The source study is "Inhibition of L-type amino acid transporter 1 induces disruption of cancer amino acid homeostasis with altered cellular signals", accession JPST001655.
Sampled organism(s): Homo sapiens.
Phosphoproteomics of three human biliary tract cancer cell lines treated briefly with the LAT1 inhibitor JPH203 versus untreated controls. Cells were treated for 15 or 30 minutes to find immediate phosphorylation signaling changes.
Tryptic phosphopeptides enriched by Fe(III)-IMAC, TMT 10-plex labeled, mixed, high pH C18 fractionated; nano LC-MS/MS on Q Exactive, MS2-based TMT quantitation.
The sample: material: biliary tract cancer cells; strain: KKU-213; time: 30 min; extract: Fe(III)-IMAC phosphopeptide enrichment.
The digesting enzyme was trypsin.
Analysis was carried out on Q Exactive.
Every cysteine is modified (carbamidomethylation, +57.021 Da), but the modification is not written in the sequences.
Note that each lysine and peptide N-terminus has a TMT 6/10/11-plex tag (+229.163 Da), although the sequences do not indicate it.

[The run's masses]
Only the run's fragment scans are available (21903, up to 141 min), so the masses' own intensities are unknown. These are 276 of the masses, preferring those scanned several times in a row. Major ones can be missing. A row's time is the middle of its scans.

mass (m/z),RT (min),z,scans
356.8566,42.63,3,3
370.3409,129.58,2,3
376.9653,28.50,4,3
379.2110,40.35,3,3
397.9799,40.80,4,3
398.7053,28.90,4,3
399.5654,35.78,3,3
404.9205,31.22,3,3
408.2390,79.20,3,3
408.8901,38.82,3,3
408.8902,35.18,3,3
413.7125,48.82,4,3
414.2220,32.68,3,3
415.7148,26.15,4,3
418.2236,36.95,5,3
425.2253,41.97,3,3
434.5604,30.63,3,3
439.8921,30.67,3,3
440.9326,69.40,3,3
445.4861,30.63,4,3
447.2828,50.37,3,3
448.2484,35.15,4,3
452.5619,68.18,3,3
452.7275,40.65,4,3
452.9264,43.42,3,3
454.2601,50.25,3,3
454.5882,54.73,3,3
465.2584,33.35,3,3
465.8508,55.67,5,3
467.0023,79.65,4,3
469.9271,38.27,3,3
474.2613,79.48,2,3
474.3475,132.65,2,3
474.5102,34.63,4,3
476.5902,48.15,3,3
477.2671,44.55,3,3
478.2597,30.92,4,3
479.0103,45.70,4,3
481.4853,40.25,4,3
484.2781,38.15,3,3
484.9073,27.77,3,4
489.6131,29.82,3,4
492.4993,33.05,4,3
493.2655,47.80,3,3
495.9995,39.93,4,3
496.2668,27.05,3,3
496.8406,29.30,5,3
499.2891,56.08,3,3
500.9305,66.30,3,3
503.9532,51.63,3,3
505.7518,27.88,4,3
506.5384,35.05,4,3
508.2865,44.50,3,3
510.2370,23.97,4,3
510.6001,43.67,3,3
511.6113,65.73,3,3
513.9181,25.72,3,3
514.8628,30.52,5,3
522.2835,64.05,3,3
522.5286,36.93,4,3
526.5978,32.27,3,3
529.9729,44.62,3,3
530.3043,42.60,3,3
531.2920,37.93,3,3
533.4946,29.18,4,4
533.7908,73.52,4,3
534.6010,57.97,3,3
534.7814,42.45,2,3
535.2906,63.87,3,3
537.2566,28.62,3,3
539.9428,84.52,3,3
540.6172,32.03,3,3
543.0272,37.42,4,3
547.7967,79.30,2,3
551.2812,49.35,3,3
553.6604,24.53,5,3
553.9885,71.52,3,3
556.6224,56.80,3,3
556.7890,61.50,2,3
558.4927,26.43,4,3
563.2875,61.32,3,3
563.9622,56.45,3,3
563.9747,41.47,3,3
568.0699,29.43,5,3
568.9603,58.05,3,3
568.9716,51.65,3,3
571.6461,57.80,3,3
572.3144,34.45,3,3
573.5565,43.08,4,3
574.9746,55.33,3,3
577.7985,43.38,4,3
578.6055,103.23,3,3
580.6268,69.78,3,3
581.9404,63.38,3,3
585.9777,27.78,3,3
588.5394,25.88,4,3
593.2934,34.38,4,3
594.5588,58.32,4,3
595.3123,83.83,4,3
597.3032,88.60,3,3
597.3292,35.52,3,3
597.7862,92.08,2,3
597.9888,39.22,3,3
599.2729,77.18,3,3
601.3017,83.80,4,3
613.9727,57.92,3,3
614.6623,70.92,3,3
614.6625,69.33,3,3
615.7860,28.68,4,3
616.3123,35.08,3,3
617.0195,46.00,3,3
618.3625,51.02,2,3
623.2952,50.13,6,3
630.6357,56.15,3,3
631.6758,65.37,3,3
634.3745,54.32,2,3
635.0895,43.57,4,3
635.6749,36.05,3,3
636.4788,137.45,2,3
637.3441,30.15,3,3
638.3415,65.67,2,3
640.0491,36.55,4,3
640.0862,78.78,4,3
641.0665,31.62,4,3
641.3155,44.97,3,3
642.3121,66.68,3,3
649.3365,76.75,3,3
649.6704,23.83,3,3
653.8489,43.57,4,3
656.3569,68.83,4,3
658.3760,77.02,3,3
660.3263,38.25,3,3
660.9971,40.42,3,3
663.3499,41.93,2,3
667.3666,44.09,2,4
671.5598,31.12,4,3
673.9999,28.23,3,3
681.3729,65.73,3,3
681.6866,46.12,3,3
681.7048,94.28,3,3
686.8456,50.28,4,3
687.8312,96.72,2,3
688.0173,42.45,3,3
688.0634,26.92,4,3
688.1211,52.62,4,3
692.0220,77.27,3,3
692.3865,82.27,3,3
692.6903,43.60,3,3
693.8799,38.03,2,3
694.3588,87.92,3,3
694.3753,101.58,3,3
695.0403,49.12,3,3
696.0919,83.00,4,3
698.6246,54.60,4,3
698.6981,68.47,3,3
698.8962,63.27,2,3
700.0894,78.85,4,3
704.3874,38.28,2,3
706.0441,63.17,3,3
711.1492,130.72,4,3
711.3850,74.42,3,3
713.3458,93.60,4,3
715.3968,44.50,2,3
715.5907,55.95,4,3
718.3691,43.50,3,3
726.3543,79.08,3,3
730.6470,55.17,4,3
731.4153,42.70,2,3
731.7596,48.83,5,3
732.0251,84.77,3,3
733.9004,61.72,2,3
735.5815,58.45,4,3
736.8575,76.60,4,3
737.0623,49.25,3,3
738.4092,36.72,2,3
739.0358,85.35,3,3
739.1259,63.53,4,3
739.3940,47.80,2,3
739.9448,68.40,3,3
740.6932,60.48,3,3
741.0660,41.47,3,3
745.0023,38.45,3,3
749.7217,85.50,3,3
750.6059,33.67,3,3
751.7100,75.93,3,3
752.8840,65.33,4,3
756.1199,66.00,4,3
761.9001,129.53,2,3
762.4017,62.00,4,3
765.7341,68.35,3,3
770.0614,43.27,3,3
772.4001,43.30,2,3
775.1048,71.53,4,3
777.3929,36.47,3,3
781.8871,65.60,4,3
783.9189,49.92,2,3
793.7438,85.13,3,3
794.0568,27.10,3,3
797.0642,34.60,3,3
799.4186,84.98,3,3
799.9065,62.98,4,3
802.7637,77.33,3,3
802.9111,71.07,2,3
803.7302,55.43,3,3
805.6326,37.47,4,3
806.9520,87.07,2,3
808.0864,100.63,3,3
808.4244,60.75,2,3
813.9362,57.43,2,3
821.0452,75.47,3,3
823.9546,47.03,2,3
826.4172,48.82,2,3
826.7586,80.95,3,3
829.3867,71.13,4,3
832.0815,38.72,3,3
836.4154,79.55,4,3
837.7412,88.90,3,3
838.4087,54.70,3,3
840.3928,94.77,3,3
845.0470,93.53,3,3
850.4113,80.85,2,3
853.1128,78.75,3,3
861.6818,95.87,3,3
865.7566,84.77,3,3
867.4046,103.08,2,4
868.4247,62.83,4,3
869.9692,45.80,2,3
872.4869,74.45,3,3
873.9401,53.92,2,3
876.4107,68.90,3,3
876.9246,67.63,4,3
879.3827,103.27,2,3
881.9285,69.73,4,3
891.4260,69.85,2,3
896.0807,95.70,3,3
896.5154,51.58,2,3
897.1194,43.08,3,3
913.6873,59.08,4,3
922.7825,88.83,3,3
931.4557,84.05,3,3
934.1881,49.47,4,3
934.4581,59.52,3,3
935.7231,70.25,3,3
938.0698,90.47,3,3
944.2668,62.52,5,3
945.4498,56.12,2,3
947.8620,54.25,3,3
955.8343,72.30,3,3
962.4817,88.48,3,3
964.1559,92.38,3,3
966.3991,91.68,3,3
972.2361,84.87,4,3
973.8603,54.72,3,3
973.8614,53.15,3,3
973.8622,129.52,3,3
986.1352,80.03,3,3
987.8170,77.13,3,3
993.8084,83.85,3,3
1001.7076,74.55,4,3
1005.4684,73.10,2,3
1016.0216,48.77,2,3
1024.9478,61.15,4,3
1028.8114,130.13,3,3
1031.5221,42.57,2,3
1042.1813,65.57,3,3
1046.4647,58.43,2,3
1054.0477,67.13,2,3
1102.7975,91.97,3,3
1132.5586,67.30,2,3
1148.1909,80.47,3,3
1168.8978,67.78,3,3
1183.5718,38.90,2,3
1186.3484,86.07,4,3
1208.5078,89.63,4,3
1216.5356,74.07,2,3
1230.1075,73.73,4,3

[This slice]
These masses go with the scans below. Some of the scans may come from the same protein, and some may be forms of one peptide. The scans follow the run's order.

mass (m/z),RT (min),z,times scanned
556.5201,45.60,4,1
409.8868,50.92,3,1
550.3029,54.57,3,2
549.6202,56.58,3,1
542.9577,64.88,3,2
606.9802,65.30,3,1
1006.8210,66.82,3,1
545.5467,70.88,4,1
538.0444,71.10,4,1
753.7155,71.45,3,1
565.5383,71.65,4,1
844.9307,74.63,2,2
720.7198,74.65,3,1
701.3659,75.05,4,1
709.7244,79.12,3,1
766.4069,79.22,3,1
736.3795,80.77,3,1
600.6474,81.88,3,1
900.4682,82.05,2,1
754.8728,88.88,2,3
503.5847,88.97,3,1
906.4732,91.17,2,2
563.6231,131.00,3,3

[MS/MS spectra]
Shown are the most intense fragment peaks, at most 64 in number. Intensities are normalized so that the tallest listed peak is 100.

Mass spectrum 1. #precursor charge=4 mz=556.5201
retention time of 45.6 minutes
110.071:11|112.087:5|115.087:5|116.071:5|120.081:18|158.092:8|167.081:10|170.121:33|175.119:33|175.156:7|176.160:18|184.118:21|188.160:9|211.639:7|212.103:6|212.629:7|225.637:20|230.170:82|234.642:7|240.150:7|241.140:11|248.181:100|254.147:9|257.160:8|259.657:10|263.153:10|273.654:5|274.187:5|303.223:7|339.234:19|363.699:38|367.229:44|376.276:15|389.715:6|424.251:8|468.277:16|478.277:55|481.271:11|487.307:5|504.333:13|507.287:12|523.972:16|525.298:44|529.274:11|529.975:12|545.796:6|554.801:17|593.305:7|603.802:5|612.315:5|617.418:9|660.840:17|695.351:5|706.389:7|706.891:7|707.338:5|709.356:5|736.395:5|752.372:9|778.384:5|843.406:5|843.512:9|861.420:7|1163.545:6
Best match: HGFFSLTAVGAT(ph)NVGS(ph)IR
Est. probability: 0.60
Lower-ranked matches: HGFFSLT(ph)AVGAT(ph)NVGSIR 0.10; HGFFSLT(ph)AVGATNVGS(ph)IR 0.05; HGFFS(ph)LT(ph)AVGATNVGSIR 0.05
Source protein: Phosphatidylserine decarboxylase proenzyme, mitochondrial (PISD, Q9UG56), if the peptide is right
Labelled peaks, assuming the first: {"Imm-H": 110.071, "Imm-R-NH3": 112.087, "Imm-F": 120.081, "y1-NH3": 158.092, "y1": 175.119, "b1++": 184.118, "b2++": 212.629, "whole tag": 230.170, "y5-H3PO4++": 257.160, "a1": 339.234, "b1": 367.229, "b2": 424.251, "b8++": 545.796, "y13-H3PO4++": 660.840}

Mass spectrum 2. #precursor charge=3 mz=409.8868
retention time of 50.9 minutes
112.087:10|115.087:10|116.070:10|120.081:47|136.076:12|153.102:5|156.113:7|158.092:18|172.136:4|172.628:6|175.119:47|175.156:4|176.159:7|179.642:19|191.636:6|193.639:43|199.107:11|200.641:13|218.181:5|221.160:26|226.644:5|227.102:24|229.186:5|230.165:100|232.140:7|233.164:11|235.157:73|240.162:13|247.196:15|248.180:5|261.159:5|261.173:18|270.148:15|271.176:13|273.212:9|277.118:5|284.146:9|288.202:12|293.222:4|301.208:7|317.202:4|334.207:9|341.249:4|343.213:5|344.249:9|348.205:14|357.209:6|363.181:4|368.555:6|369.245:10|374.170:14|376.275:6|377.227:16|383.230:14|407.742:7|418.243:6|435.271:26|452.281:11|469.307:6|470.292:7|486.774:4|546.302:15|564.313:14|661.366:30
Best match: RT(ph)PEFLR
Est. probability: 0.99
Source protein: Elongation factor 1-gamma (EEF1G, P26641)
Labelled peaks: {"Imm-R-NH3": 112.087, "Imm-F": 120.081, "y1-NH3": 158.092, "y1": 175.119, "b1++": 193.639, "int PE-CO": 199.107, "int PE": 227.102, "int FL-CO": 233.164, "b2-H3PO4++": 235.157, "int FL": 261.159, "y2-NH3": 271.176, "int EF": 277.118, "b2++": 284.146, "y2": 288.202, "b4-H3PO4++": 348.205, "int PEF": 374.170, "p-H3PO4+++": 377.227, "y3-NH3": 418.243, "y3": 435.271, "b2-H3PO4": 469.307, "y4-H2O": 546.302, "y4": 564.313, "y5": 661.366}

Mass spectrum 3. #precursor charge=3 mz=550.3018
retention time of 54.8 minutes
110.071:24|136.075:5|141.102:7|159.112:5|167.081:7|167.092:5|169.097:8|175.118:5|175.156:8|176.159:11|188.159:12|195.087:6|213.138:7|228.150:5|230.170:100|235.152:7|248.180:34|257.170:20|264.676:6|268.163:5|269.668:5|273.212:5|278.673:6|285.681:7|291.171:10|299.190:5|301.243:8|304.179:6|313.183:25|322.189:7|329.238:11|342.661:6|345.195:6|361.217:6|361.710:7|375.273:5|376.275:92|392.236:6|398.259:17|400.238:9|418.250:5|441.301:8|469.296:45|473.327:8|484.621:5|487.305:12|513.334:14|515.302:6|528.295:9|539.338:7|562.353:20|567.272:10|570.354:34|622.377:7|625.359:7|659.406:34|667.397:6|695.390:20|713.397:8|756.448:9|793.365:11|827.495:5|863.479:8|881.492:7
Best match: VS(ph)APEVSVGHK at M+1
Est. probability: 0.99
Source protein: Neuroblast differentiation-associated protein AHNAK (AHNAK, Q09666)
Labelled peaks: {"Imm-H": 110.071, "whole tag": 230.170, "y2++": 257.170, "y3++": 285.681, "a1": 301.243, "b1": 329.238, "y1": 376.275, "b2-H3PO4": 398.259, "b3-H3PO4": 469.296, "y2": 513.334, "b3": 567.272, "y3": 570.354, "b5-H3PO4": 695.390, "y5": 756.448, "b5": 793.365, "b7-H3PO4": 881.492}

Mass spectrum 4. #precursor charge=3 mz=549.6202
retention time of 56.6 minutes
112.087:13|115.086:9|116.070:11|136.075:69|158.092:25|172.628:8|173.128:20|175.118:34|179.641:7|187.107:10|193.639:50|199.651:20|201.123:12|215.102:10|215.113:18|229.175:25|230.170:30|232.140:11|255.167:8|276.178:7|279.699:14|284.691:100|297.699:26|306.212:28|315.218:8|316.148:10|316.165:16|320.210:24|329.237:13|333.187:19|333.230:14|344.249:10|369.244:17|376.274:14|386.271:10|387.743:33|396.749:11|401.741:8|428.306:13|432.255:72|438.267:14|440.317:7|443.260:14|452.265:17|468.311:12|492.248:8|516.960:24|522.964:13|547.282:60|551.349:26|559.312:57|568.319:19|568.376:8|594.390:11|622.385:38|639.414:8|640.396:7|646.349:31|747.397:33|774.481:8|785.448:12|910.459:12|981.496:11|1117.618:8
Best match: RVT(ph)AYTVDVTGR
Est. probability: 0.99
Source protein: Neuroblast differentiation-associated protein AHNAK (AHNAK, Q09666)
Labelled peaks: {"Imm-R-NH3": 112.087, "Imm-Y": 136.075, "y1-NH3": 158.092, "int TV-CO": 173.128, "y1": 175.118, "int VD-CO": 187.107, "b1++": 193.639, "int TV": 201.123, "int VD": 215.102, "y2-NH3": 215.113, "whole tag": 230.170, "y2": 232.140, "b3-H3PO4++": 284.691, "int TVD": 316.148, "b4-H3PO4++": 320.210, "y3": 333.187, "b1": 386.271, "b5-H3PO4++": 401.741, "y4": 432.255, "b6-H3PO4++": 452.265, "b2-NH3": 468.311, "b6-H2O++": 492.248, "p-H3PO4+++": 516.960, "y5": 547.282, "b8-H3PO4++": 559.312, "b3-H3PO4": 568.376, "b4-H3PO4": 639.414, "y6": 646.349, "y7": 747.397, "y8": 910.459, "y9": 981.496, "b8-H3PO4": 1117.618}

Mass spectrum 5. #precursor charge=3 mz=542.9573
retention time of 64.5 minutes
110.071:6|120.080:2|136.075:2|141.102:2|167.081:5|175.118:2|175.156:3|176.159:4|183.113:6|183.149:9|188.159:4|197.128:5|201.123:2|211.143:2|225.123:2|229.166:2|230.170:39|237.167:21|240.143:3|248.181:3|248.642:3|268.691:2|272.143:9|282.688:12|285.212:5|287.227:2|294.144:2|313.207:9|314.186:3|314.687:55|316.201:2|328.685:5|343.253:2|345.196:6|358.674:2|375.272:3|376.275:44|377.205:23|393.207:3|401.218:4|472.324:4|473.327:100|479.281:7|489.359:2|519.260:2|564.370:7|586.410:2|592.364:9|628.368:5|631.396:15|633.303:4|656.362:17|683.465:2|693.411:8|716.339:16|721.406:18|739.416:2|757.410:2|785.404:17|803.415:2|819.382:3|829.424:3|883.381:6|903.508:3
Best match: M(ox)PS(ph)LEISAPK
Est. probability: 0.99
Source protein: Neuroblast differentiation-associated protein AHNAK (AHNAK, Q09666)
Labelled peaks: {"int IS-H2O": 183.113, "int IS": 201.123, "whole tag": 230.170, "y2++": 237.167, "y4++": 316.201, "y1": 376.275, "b1": 377.205, "y2": 473.327, "y4": 631.396, "b4-H3PO4": 656.362, "b5-H3PO4": 785.404, "b5-CH4SO": 819.382, "b5": 883.381}

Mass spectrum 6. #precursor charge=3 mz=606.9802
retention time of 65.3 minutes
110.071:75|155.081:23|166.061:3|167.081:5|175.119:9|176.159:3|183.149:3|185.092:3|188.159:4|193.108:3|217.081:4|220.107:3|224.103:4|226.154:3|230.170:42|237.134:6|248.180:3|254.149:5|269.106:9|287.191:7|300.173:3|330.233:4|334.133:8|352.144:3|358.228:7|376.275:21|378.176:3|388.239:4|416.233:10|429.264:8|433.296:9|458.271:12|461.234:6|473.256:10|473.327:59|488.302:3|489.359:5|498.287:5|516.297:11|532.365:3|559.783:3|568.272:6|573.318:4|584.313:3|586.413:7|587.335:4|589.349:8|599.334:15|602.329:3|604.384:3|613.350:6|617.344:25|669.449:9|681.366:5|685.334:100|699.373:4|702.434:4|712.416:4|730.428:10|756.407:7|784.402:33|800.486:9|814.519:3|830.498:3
Best match: GEGPDVHMT(ph)LPK
Est. probability: 0.99
Source protein: Neuroblast differentiation-associated protein AHNAK (AHNAK, Q09666)
Labelled peaks: {"Imm-H": 110.071, "int GP": 155.081, "whole tag": 230.170, "int VH": 237.134, "int HM": 269.106, "b1": 287.191, "y1": 376.275, "a2": 388.239, "b2": 416.233, "b7++": 461.234, "b3": 473.256, "y2": 473.327, "b9-H3PO4++": 568.272, "y3": 586.413, "y4-H3PO4": 669.449, "b5": 685.334, "a6": 756.407, "b6": 784.402, "y5-H3PO4": 800.486}

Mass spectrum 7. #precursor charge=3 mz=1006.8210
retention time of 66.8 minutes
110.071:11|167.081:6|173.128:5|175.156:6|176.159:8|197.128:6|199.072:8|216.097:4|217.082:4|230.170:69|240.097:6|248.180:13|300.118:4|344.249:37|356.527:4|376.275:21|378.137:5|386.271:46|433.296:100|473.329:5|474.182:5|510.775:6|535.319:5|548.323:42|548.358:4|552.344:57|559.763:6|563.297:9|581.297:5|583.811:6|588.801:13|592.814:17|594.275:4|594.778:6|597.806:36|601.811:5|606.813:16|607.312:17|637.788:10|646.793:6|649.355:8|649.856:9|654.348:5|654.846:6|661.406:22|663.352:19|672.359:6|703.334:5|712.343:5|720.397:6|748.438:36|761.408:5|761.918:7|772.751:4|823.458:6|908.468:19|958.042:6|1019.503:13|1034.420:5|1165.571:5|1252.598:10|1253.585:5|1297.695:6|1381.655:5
Best match: RPS(ph)PSSQSSSLLTESEQCSLDGK
Est. probability: 0.35
Lower-ranked matches: RPSPSSQSS(ph)SLLTESEQCSLDGK 0.30; RPSPSSQS(ph)SSLLTESEQCSLDGK 0.15; RPSPSS(ph)QSSSLLTESEQCSLDGK 0.10
Source protein: Endoribonuclease ZC3H12A (ZC3H12A, Q5D1E8)
Labelled peaks, assuming the first: {"int ES-H2O": 199.072, "int SQ": 216.097, "int ES": 217.082, "whole tag": 230.170, "y1": 376.275, "b1": 386.271, "y2": 433.296, "int ESEQ": 474.182, "y3": 548.323, "b3-H3PO4": 552.344, "b8-H2O++": 559.763, "b9-H3PO4++": 563.297, "b10-H3PO4++": 606.813, "b10-H3PO4++ iso1": 607.312, "b10-H2O++": 646.793, "y4": 661.406, "b11-H3PO4++": 663.352, "b11-H2O++": 703.334, "b11++": 712.343, "y5": 748.438, "b6-H3PO4": 823.458, "y6": 908.468, "y7-NH3": 1019.503, "y8": 1165.571, "y9": 1252.598, "y10": 1381.655}

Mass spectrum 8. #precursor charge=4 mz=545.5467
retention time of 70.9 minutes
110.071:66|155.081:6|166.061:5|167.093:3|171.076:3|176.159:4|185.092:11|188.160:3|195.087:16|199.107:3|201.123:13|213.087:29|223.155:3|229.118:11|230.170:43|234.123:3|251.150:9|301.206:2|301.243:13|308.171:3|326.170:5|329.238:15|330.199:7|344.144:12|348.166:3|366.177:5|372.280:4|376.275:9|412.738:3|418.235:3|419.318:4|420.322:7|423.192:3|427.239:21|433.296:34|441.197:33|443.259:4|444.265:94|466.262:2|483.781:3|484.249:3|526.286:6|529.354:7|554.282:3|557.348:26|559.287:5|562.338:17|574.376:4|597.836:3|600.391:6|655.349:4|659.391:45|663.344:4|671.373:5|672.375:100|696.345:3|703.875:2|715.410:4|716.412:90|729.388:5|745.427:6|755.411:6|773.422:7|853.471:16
Best match: VDIDTPDIDIHGPEGK
Est. probability: 0.99
Source protein: Neuroblast differentiation-associated protein AHNAK (AHNAK, Q09666)
Labelled peaks: {"Imm-H": 110.071, "int GP": 155.081, "int HG-CO": 167.093, "int PD-CO": 185.092, "int HG": 195.087, "int TP": 199.107, "int DI-CO": 201.123, "int PD": 213.087, "int IH-CO": 223.155, "int DI": 229.118, "whole tag": 230.170, "int IH": 251.150, "a1": 301.243, "int IHG": 308.171, "int PDI": 326.170, "b1": 329.238, "y4++": 330.199, "int DID": 344.144, "int DIH": 366.177, "y1": 376.275, "y6-H2O++": 418.235, "y6++": 427.239, "y2": 433.296, "int PDID": 441.197, "b2": 444.265, "y7++": 483.781, "a3": 529.354, "int PDIDI": 554.282, "b3": 557.348, "y3": 562.338, "y9++": 597.836, "y10++": 655.349, "y4": 659.391, "b4": 672.375, "y11++": 703.875, "y5": 716.412, "a5": 745.427, "b5-H2O": 755.411, "b5": 773.422, "y6": 853.471}

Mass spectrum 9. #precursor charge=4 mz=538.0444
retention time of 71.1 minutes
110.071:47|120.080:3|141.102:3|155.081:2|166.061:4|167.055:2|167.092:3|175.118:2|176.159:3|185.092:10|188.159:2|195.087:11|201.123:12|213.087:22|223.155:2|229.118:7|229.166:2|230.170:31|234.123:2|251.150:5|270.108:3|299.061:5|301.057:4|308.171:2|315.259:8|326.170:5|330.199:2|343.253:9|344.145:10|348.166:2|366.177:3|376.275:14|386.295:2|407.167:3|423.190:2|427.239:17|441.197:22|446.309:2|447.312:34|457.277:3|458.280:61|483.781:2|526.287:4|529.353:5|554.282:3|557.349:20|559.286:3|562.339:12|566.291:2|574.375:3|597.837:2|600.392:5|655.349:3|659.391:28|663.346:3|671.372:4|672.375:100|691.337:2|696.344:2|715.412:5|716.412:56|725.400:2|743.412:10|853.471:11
Best match: IDVDAPDIDIHGPDAK
Est. probability: 0.99
Source protein: Neuroblast differentiation-associated protein AHNAK (AHNAK, Q09666)
Labelled peaks: {"Imm-H": 110.071, "int GP": 155.081, "int HG-CO": 167.092, "int PD-CO": 185.092, "int HG": 195.087, "int DI-CO": 201.123, "int PD": 213.087, "int IH-CO": 223.155, "int DI": 229.118, "whole tag": 230.170, "int IH": 251.150, "int GPD": 270.108, "int IHG": 308.171, "a1": 315.259, "int PDI": 326.170, "y4++": 330.199, "b1": 343.253, "int DID": 344.145, "int DIH": 366.177, "y1": 376.275, "int HGPD": 407.167, "y6++": 427.239, "int PDID": 441.197, "y2": 447.312, "b2": 458.280, "y7++": 483.781, "a3": 529.353, "int PDIDI": 554.282, "b3": 557.349, "y3": 562.339, "y9++": 597.837, "y10++": 655.349, "y4": 659.391, "b4": 672.375, "int PDIDIH": 691.337, "a5": 715.412, "y5": 716.412, "b5-H2O": 725.400, "b5": 743.412, "y6": 853.471}

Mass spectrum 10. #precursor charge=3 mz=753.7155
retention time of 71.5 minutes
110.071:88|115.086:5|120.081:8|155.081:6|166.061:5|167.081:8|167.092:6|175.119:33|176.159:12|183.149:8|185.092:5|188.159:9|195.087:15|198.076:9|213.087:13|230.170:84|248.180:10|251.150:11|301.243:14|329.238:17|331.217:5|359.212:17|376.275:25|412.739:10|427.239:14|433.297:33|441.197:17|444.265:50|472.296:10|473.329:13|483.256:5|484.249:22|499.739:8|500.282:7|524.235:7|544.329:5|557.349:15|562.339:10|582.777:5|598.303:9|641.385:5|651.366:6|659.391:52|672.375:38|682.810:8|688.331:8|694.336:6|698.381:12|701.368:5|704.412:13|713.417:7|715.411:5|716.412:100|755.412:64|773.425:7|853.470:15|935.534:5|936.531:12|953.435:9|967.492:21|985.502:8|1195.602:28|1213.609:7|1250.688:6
Against scan 8, this peptide measures about 79.97 Da heavier. Recurring here: scan 8's b4, y1, y2, y3, y4, y5, y6 and y6++.
Best match: VDIDT(ph)PDIDIHGPEGK
Est. probability: 0.99
Source protein: Neuroblast differentiation-associated protein AHNAK (AHNAK, Q09666)
Labelled peaks: {"Imm-H": 110.071, "int GP": 155.081, "int HG-CO": 167.092, "int PD-CO": 185.092, "int HG": 195.087, "int PD": 213.087, "whole tag": 230.170, "int IH": 251.150, "a1": 301.243, "b1": 329.238, "y1": 376.275, "y6++": 427.239, "y2": 433.297, "int PDID": 441.197, "b2": 444.265, "y3-H2O": 544.329, "b3": 557.349, "y3": 562.339, "y4-H2O": 641.385, "y4": 659.391, "b4": 672.375, "y5": 716.412, "b5-H3PO4": 755.412, "y6": 853.470, "b7-H3PO4": 967.492, "b9-H3PO4": 1195.602}

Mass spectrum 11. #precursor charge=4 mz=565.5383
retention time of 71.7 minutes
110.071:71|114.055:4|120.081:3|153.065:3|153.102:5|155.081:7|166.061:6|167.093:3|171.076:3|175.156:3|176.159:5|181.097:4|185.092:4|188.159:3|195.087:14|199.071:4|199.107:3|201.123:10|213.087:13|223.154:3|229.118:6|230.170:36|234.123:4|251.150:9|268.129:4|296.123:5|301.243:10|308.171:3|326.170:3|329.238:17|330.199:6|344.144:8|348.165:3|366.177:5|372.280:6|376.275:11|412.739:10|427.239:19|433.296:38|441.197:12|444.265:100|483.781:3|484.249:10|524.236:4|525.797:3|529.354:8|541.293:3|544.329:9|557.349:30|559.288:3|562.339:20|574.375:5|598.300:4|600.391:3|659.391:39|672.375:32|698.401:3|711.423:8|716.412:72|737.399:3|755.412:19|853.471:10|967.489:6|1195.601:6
Same neutral mass as scan 10, at another charge and at about the same time. Shared peaks include scan 10's b4, y1, y2, y3, y4, y5, y6 and y6++.
Best match: VDIDT(ph)PDIDIHGPEGK
Est. probability: 0.99
Source protein: Neuroblast differentiation-associated protein AHNAK (AHNAK, Q09666)
Labelled peaks: {"Imm-H": 110.071, "int GP": 155.081, "int HG-CO": 167.093, "int PD-CO": 185.092, "int HG": 195.087, "int DI-CO": 201.123, "int PD": 213.087, "int IH-CO": 223.154, "int DI": 229.118, "whole tag": 230.170, "int IH": 251.150, "a1": 301.243, "int IHG": 308.171, "int PDI": 326.170, "b1": 329.238, "y4++": 330.199, "int DID": 344.144, "int DIH": 366.177, "y1": 376.275, "y6++": 427.239, "y2": 433.296, "int PDID": 441.197, "b2": 444.265, "y7++": 483.781, "a3": 529.354, "y8++": 541.293, "y3-H2O": 544.329, "b3": 557.349, "y3": 562.339, "y4": 659.391, "b4": 672.375, "y5-H2O": 698.401, "y5": 716.412, "b5-H3PO4": 755.412, "y6": 853.471, "b7-H3PO4": 967.489, "b9-H3PO4": 1195.601}

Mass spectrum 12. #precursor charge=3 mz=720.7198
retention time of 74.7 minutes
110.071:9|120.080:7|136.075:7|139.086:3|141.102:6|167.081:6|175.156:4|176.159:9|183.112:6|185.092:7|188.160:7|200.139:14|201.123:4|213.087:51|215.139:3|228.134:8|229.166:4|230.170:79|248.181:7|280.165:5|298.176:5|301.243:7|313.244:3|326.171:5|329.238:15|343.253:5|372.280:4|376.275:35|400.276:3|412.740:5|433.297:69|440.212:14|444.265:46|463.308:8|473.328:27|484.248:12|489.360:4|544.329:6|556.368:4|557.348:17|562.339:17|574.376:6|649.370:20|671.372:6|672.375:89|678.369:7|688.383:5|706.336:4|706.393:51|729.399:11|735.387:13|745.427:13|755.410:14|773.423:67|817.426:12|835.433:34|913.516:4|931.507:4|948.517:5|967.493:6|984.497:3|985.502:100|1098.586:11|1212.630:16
Best match: VDIDTPDINIEGSEGK
Est. probability: 0.99
Source protein: Neuroblast differentiation-associated protein AHNAK (AHNAK, Q09666)
Labelled peaks: {"int PD-CO": 185.092, "int IN-CO": 200.139, "int PD": 213.087, "int IN": 228.134, "whole tag": 230.170, "a1": 301.243, "int PDI": 326.171, "b1": 329.238, "y1": 376.275, "y2": 433.297, "int PDIN": 440.212, "b2": 444.265, "y3-H2O": 544.329, "b3": 557.348, "y3": 562.339, "y4": 649.370, "b4": 672.375, "y5-H2O": 688.383, "y5": 706.393, "a5": 745.427, "b5-H2O": 755.410, "b5": 773.423, "y6-H2O": 817.426, "y6": 835.433, "y7": 948.517, "b7-H2O": 967.493, "b7": 985.502, "b8": 1098.586, "b9": 1212.630}

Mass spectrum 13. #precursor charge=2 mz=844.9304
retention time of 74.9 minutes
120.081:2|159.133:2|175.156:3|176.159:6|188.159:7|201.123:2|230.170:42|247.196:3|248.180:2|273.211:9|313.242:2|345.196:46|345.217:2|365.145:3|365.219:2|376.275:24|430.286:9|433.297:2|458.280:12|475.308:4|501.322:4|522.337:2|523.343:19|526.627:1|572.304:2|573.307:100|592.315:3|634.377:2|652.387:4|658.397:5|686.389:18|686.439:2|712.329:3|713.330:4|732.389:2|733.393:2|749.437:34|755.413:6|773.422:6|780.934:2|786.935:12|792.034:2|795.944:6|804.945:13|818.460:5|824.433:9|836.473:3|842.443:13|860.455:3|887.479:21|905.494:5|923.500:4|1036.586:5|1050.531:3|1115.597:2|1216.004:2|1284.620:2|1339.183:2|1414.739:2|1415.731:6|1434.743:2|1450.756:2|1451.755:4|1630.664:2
Best match: DIDISS(ph)PEFK
Est. probability: 0.95
Source protein: Neuroblast differentiation-associated protein AHNAK (AHNAK, Q09666)
Labelled peaks: {"Imm-F": 120.081, "int IS": 201.123, "whole tag": 230.170, "b1": 345.196, "y1": 376.275, "a2": 430.286, "b2": 458.280, "y2": 523.343, "b3": 573.307, "y3-H2O": 634.377, "y3": 652.387, "a4": 658.397, "b4": 686.389, "y4": 749.437, "b5-H2O": 755.413, "b5": 773.422, "p-H3PO4++": 795.944, "y5-H3PO4": 818.460, "b6-H3PO4": 842.443, "y6-H3PO4": 905.494}

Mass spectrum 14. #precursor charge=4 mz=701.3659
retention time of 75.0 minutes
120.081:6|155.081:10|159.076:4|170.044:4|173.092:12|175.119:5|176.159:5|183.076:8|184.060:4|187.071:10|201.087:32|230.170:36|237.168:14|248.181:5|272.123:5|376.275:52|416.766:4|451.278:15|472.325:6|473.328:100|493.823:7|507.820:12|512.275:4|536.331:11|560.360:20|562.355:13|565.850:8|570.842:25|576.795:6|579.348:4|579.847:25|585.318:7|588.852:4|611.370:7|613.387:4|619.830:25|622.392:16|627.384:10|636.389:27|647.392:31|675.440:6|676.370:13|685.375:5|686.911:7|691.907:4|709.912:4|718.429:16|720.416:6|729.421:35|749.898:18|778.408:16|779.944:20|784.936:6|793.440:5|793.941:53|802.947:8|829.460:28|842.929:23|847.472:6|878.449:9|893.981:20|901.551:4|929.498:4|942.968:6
Best match: SSKAS(ph)LGSLEGEAEAEASSPK
Est. probability: 0.65
Lower-ranked matches: S(ph)SKASLGSLEGEAEAEASSPK 0.20; SS(ph)KASLGSLEGEAEAEASSPK 0.10
Source protein: Neuroblast differentiation-associated protein AHNAK (AHNAK, Q09666)
Labelled peaks, assuming the first: {"int AS": 159.076, "int EA-CO": 173.092, "int EA-H2O": 183.076, "int EG": 187.071, "int EA": 201.087, "whole tag": 230.170, "y2++": 237.168, "int AEA": 272.123, "y1": 376.275, "b4++": 416.766, "b5-H3PO4++": 451.278, "y2": 473.328, "b6-H3PO4++": 507.820, "b7-H3PO4++": 536.331, "y3": 560.360, "b8-H3PO4++": 579.847, "b7++": 585.318, "b8-H2O++": 619.830, "b9-H3PO4++": 636.389, "y4": 647.392, "b9-H2O++": 676.370, "b9++": 685.375, "y5": 718.429, "b11-H3PO4++": 729.421, "b10++": 749.898, "b11++": 778.408, "b12-H3PO4++": 793.941, "y6-H2O": 829.460, "b12++": 842.929, "y6": 847.472, "b13++": 878.449, "b14-H3PO4++": 893.981, "b5-H3PO4": 901.551, "b15-H3PO4++": 929.498, "b14++": 942.968}

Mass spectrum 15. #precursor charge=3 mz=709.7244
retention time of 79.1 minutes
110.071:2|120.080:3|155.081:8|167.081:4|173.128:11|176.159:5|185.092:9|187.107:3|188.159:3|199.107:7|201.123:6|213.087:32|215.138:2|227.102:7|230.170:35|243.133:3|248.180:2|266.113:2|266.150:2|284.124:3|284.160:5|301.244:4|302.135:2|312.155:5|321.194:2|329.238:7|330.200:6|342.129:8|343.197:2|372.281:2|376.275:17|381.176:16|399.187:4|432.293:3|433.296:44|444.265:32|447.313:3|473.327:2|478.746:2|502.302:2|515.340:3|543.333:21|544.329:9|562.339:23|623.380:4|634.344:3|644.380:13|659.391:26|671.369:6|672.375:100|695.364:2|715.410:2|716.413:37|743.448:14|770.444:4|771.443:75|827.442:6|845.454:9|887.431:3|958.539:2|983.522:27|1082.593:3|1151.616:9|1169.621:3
Best match: VDVEVPDVSLEGPEGK
Est. probability: 0.99
Source protein: Neuroblast differentiation-associated protein AHNAK (AHNAK, Q09666)
Labelled peaks: {"int GP": 155.081, "int SL-CO": 173.128, "int PD-CO": 185.092, "int VS": 187.107, "int PE-CO": 199.107, "int SL": 201.123, "int PD": 213.087, "int LE-CO": 215.138, "int PE": 227.102, "whole tag": 230.170, "int LE": 243.133, "int EGP-H2O": 266.113, "int EGP": 284.124, "a1": 301.244, "int DVS": 302.135, "int VPD": 312.155, "y4-H2O++": 321.194, "b1": 329.238, "y4++": 330.200, "y1": 376.275, "int PDVS": 399.187, "y2": 433.296, "b2": 444.265, "a3": 515.340, "b3": 543.333, "y3-H2O": 544.329, "y3": 562.339, "a4": 644.380, "y4": 659.391, "b4": 672.375, "y5": 716.413, "a5": 743.448, "b5": 771.443, "y6-H2O": 827.442, "y6": 845.454, "y7": 958.539, "b7": 983.522, "b8": 1082.593, "b9-H2O": 1151.616, "b9": 1169.621}

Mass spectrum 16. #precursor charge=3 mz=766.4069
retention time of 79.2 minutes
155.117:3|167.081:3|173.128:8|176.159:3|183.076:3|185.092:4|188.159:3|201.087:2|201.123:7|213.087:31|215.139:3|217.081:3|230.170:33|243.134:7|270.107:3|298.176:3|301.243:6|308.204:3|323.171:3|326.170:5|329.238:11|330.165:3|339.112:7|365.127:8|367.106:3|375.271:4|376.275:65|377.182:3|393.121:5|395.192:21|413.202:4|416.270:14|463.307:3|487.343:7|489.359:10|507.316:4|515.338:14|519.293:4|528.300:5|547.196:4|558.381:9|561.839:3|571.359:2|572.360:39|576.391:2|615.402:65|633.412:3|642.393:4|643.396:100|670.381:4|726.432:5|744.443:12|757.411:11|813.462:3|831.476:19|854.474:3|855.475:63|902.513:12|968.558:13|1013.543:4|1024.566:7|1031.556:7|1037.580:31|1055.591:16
Best match: VSVGAPDLSLEASEGS(ph)IK
Est. probability: 0.75
Lower-ranked matches: VSVGAPDLSLEAS(ph)EGSIK 0.25
Source protein: Neuroblast differentiation-associated protein AHNAK (AHNAK, Q09666)
Labelled peaks, assuming the first: {"int LS-CO": 173.128, "int EA-H2O": 183.076, "int PD-CO": 185.092, "int EA": 201.087, "int LS": 201.123, "int PD": 213.087, "int LE-CO": 215.139, "int SE": 217.081, "whole tag": 230.170, "int LE": 243.134, "a1": 301.243, "y4-H3PO4++": 308.204, "int PDL": 326.170, "b1": 329.238, "int SLE": 330.165, "y1": 376.275, "y5-NH3++": 413.202, "b2": 416.270, "a3": 487.343, "y2": 489.359, "b3": 515.338, "y3-H3PO4": 558.381, "b4": 572.360, "y4-H3PO4": 615.402, "b5": 643.396, "y5-H3PO4": 744.443, "y6-H3PO4": 831.476, "b7": 855.475, "y7-H3PO4": 902.513, "b8": 968.558, "y8-H3PO4": 1031.556, "b9-H2O": 1037.580, "b9": 1055.591}

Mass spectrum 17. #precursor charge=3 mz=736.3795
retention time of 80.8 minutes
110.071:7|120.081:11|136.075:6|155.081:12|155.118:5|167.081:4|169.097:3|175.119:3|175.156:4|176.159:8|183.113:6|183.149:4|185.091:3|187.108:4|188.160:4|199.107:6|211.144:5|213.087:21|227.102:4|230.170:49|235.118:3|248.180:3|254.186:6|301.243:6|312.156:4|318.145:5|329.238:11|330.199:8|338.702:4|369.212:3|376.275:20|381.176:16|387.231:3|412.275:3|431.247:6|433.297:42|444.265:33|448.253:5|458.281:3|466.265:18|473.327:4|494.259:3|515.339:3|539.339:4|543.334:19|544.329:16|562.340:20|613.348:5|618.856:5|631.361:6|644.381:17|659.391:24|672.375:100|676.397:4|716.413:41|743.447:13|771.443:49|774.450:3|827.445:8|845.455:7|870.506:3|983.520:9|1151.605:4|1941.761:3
Relative to scan 15, the neutral mass is about 79.97 Da heavier. Recurring here: scan 15's b7, y1, y2, y3, y4, y4++, y5 and y6.
Best match: VDVEVPDVS(ph)LEGPEGK
Est. probability: 0.99
Source protein: Neuroblast differentiation-associated protein AHNAK (AHNAK, Q09666)
Labelled peaks: {"int GP": 155.081, "int PD-CO": 185.091, "int PE-CO": 199.107, "int PD": 213.087, "int PE": 227.102, "whole tag": 230.170, "a1": 301.243, "int VPD": 312.156, "b1": 329.238, "y4++": 330.199, "y1": 376.275, "y2": 433.297, "b2": 444.265, "a3": 515.339, "b3": 543.334, "y3-H2O": 544.329, "y3": 562.340, "a4": 644.381, "y4": 659.391, "b4": 672.375, "y5": 716.413, "a5": 743.447, "b5": 771.443, "y6-H2O": 827.445, "y6": 845.455, "b7": 983.520, "b9-H3PO4": 1151.605}

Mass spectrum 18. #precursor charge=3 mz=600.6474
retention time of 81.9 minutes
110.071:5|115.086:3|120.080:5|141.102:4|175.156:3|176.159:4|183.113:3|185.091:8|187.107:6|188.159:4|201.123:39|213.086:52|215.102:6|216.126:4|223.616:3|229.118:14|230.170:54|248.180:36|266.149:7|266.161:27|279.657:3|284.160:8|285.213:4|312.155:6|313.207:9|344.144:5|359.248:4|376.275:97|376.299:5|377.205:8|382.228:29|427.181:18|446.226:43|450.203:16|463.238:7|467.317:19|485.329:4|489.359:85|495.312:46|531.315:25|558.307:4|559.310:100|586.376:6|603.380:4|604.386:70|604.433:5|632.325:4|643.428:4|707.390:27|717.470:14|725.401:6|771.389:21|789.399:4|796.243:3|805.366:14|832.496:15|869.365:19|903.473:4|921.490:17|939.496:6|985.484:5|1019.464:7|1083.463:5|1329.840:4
Best match: M(ox)S(ph)LPDVDLDLK
Est. probability: 0.99
Source protein: Neuroblast differentiation-associated protein AHNAK (AHNAK, Q09666)
Labelled peaks: {"int PD-CO": 185.091, "int DV-CO": 187.107, "int DL-CO": 201.123, "int PD": 213.086, "int DV": 215.102, "int DL": 229.118, "whole tag": 230.170, "int PDV": 312.155, "int DLD": 344.144, "y1-NH3": 359.248, "y1": 376.275, "b1": 377.205, "int PDVD": 427.181, "b2-H3PO4": 446.226, "y2": 489.359, "b3-H3PO4": 559.310, "y3-H2O": 586.376, "y3": 604.386, "y4": 717.470, "b5-H3PO4": 771.389, "b5-CH4SO": 805.366, "y5": 832.496, "b5": 869.365, "b7-H3PO4": 985.484, "b7-CH4SO": 1019.464, "b7": 1083.463}

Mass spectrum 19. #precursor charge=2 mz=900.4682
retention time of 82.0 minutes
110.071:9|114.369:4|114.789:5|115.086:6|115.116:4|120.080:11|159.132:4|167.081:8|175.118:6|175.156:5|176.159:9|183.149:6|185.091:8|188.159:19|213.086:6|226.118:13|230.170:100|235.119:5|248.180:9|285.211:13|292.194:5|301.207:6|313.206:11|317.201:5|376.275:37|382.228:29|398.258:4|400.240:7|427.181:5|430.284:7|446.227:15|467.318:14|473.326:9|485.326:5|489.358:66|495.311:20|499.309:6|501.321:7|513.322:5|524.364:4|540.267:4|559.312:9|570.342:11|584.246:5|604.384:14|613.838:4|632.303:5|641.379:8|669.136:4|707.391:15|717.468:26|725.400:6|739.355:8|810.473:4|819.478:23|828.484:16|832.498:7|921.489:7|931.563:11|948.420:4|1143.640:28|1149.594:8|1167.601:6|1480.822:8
The same neutral mass as scan 18, at another charge and at about the same time. Shared peaks include that scan's y1, y2, y3, y4 and y5.
Best match: M(ox)S(ph)LPDVDLDLK
Est. probability: 0.99
Source protein: Neuroblast differentiation-associated protein AHNAK (AHNAK, Q09666)
Labelled peaks: {"whole tag": 230.170, "y1": 376.275, "int PDVD": 427.181, "b2-H3PO4": 446.227, "y2": 489.358, "int PDVDL": 540.267, "b3-H3PO4": 559.312, "y3": 604.384, "y4": 717.468, "y5": 832.498, "y6": 931.563, "y8": 1143.640}

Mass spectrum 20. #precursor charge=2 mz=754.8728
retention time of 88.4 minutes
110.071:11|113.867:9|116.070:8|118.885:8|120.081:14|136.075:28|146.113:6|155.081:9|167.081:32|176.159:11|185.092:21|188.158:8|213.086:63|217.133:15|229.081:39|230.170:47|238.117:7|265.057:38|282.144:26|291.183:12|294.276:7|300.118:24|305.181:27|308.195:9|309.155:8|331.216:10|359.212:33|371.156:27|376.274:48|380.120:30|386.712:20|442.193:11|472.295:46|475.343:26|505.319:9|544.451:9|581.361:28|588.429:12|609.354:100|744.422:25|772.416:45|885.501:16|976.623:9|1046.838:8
Best match: ELHYLPFPS(ph)P
Est. probability: 0.99
Source protein: Melanoregulin (MREG, Q8N565)
Labelled peaks: {"Imm-H": 110.071, "y1": 116.070, "Imm-F": 120.081, "Imm-Y": 136.075, "y2-H3PO4": 185.092, "whole tag": 230.170, "y2-H2O": 265.057, "y3-H3PO4": 282.144, "a1": 331.216, "b1": 359.212, "y3": 380.120, "b2": 472.295, "a3": 581.361, "b3": 609.354, "a4": 744.422, "b4": 772.416, "b5": 885.501}

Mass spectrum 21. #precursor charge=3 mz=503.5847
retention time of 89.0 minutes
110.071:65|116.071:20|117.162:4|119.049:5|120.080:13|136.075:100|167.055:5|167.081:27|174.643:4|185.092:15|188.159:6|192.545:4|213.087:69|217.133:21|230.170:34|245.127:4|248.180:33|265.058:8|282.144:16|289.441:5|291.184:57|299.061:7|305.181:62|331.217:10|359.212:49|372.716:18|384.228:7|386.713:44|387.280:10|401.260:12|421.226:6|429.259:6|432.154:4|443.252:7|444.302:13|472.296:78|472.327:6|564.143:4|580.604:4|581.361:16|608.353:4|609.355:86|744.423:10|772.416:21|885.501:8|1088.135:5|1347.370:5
The same neutral mass as scan 20, at another charge. The peaks in common include scan 20's b1, b2, b3, b4, b5 and y1.
Best match: ELHYLPFPS(ph)P
Est. probability: 0.99
Source protein: Melanoregulin (MREG, Q8N565)
Labelled peaks: {"Imm-H": 110.071, "y1": 116.071, "Imm-F": 120.080, "Imm-Y": 136.075, "y2-H3PO4": 185.092, "int PF-CO": 217.133, "whole tag": 230.170, "int PF": 245.127, "y2-H2O": 265.058, "y3-H3PO4": 282.144, "b3++": 305.181, "a1": 331.217, "b1": 359.212, "b4++": 386.713, "b5++": 443.252, "a2": 444.302, "b2": 472.296, "a3": 581.361, "b3": 609.355, "a4": 744.423, "b4": 772.416, "b5": 885.501}

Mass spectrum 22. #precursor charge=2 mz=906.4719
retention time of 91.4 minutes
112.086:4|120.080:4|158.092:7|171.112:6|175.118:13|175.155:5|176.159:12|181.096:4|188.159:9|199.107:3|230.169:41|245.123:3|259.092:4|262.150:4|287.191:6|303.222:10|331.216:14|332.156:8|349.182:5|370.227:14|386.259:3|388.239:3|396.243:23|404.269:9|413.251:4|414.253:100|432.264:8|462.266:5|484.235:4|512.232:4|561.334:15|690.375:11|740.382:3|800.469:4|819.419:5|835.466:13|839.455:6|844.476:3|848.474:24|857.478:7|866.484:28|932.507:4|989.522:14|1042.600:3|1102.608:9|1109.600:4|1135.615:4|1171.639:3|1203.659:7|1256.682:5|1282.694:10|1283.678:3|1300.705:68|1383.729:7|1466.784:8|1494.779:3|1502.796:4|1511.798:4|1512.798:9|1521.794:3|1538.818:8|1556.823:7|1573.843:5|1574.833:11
Best match: TT(ph)PTLGLEEVLSSR
Est. probability: 0.99
Source protein: Krueppel-like factor 4 (KLF4, O43474)
Labelled peaks: {"Imm-R-NH3": 112.086, "y1-NH3": 158.092, "int LG": 171.112, "y1": 175.118, "int PT-H2O": 181.096, "int PT": 199.107, "whole tag": 230.169, "y2-NH3": 245.123, "int EE": 259.092, "y2": 262.150, "a1": 303.222, "b1": 331.216, "y3-NH3": 332.156, "y3": 349.182, "b2-H3PO4": 414.253, "y4": 462.266, "a2": 484.235, "b2": 512.232, "y5": 561.334, "y6": 690.375, "y7": 819.419, "p-H3PO4++": 857.478, "y8": 932.507, "y9": 989.522, "y10": 1102.608, "y11": 1203.659, "y12-H2O": 1282.694, "y12-NH3": 1283.678, "y12": 1300.705}

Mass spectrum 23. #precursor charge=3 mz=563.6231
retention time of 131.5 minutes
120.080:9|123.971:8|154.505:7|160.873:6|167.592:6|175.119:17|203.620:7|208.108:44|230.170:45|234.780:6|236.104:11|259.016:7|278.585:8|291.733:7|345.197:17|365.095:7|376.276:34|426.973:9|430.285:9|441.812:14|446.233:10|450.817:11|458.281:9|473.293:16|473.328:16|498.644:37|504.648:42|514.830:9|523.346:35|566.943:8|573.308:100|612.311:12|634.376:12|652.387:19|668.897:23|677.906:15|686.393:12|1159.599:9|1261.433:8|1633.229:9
The same neutral mass as scan 13, at another charge, but 57 min later. Shared peaks include that scan's b1, b2, b3, b4, y1, y2 and y3.
Best match: DIDISS(ph)PEFK
Est. probability: 0.85
Lower-ranked matches: DIDIS(ph)SPEFK 0.15
Source protein: Neuroblast differentiation-associated protein AHNAK (AHNAK, Q09666)
Labelled peaks, assuming the first: {"Imm-F": 120.080, "whole tag": 230.170, "b1": 345.197, "y1": 376.276, "a2": 430.285, "b2": 458.281, "y2": 523.346, "b3": 573.308, "y3-H2O": 634.376, "y3": 652.387, "b4": 686.393}

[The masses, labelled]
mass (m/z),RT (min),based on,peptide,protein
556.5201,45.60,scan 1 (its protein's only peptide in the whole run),HGFFSLTAVGAT(ph)NVGS(ph)IR (uncertain),"PISD, if the peptide is right (rests on one peptide)"
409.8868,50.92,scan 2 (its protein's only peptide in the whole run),RT(ph)PEFLR,EEF1G (rests on one peptide)
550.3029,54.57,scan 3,VS(ph)APEVSVGHK at M+1,AHNAK
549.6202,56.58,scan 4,RVT(ph)AYTVDVTGR,AHNAK
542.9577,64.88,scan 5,M(ox)PS(ph)LEISAPK,AHNAK
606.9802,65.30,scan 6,GEGPDVHMT(ph)LPK,AHNAK
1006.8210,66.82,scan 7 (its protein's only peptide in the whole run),RPS(ph)PSSQSSSLLTESEQCSLDGK (site uncertain),ZC3H12A (rests on one peptide)
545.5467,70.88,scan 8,VDIDTPDIDIHGPEGK,AHNAK
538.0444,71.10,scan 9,IDVDAPDIDIHGPDAK,AHNAK
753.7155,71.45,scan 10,VDIDT(ph)PDIDIHGPEGK,AHNAK
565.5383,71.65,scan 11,VDIDT(ph)PDIDIHGPEGK,AHNAK
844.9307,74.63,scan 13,DIDISS(ph)PEFK,AHNAK
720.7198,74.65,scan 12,VDIDTPDINIEGSEGK,AHNAK
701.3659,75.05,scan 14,SSKAS(ph)LGSLEGEAEAEASSPK (site uncertain),AHNAK
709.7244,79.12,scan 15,VDVEVPDVSLEGPEGK,AHNAK
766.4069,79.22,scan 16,VSVGAPDLSLEASEGS(ph)IK (site uncertain),AHNAK
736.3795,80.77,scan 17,VDVEVPDVS(ph)LEGPEGK,AHNAK
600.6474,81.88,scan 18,M(ox)S(ph)LPDVDLDLK,AHNAK
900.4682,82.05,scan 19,M(ox)S(ph)LPDVDLDLK,AHNAK
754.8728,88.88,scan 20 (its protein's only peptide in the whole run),ELHYLPFPS(ph)P,MREG (rests on one peptide)
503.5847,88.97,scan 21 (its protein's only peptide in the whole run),ELHYLPFPS(ph)P,MREG (rests on one peptide)
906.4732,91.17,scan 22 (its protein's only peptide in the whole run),TT(ph)PTLGLEEVLSSR,KLF4 (rests on one peptide)
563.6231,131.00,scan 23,DIDISS(ph)PEFK (site uncertain),AHNAK

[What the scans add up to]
- Scans 3, 4, 5, 6, 8, 9, 10, 11, 12, 13, 14, 15, 16, 17, 18, 19 and 23: 12 peptides of Neuroblast differentiation-associated protein AHNAK (AHNAK, Q09666). These scans cover residues 156-167, 172-181, 331-341, 643-654, 1067-1077, 1290-1305, 3260-3275, 3712-3727, 4096-4111, 4906-4915, 5385-5402 and 5745-5765 of its 5890 residues.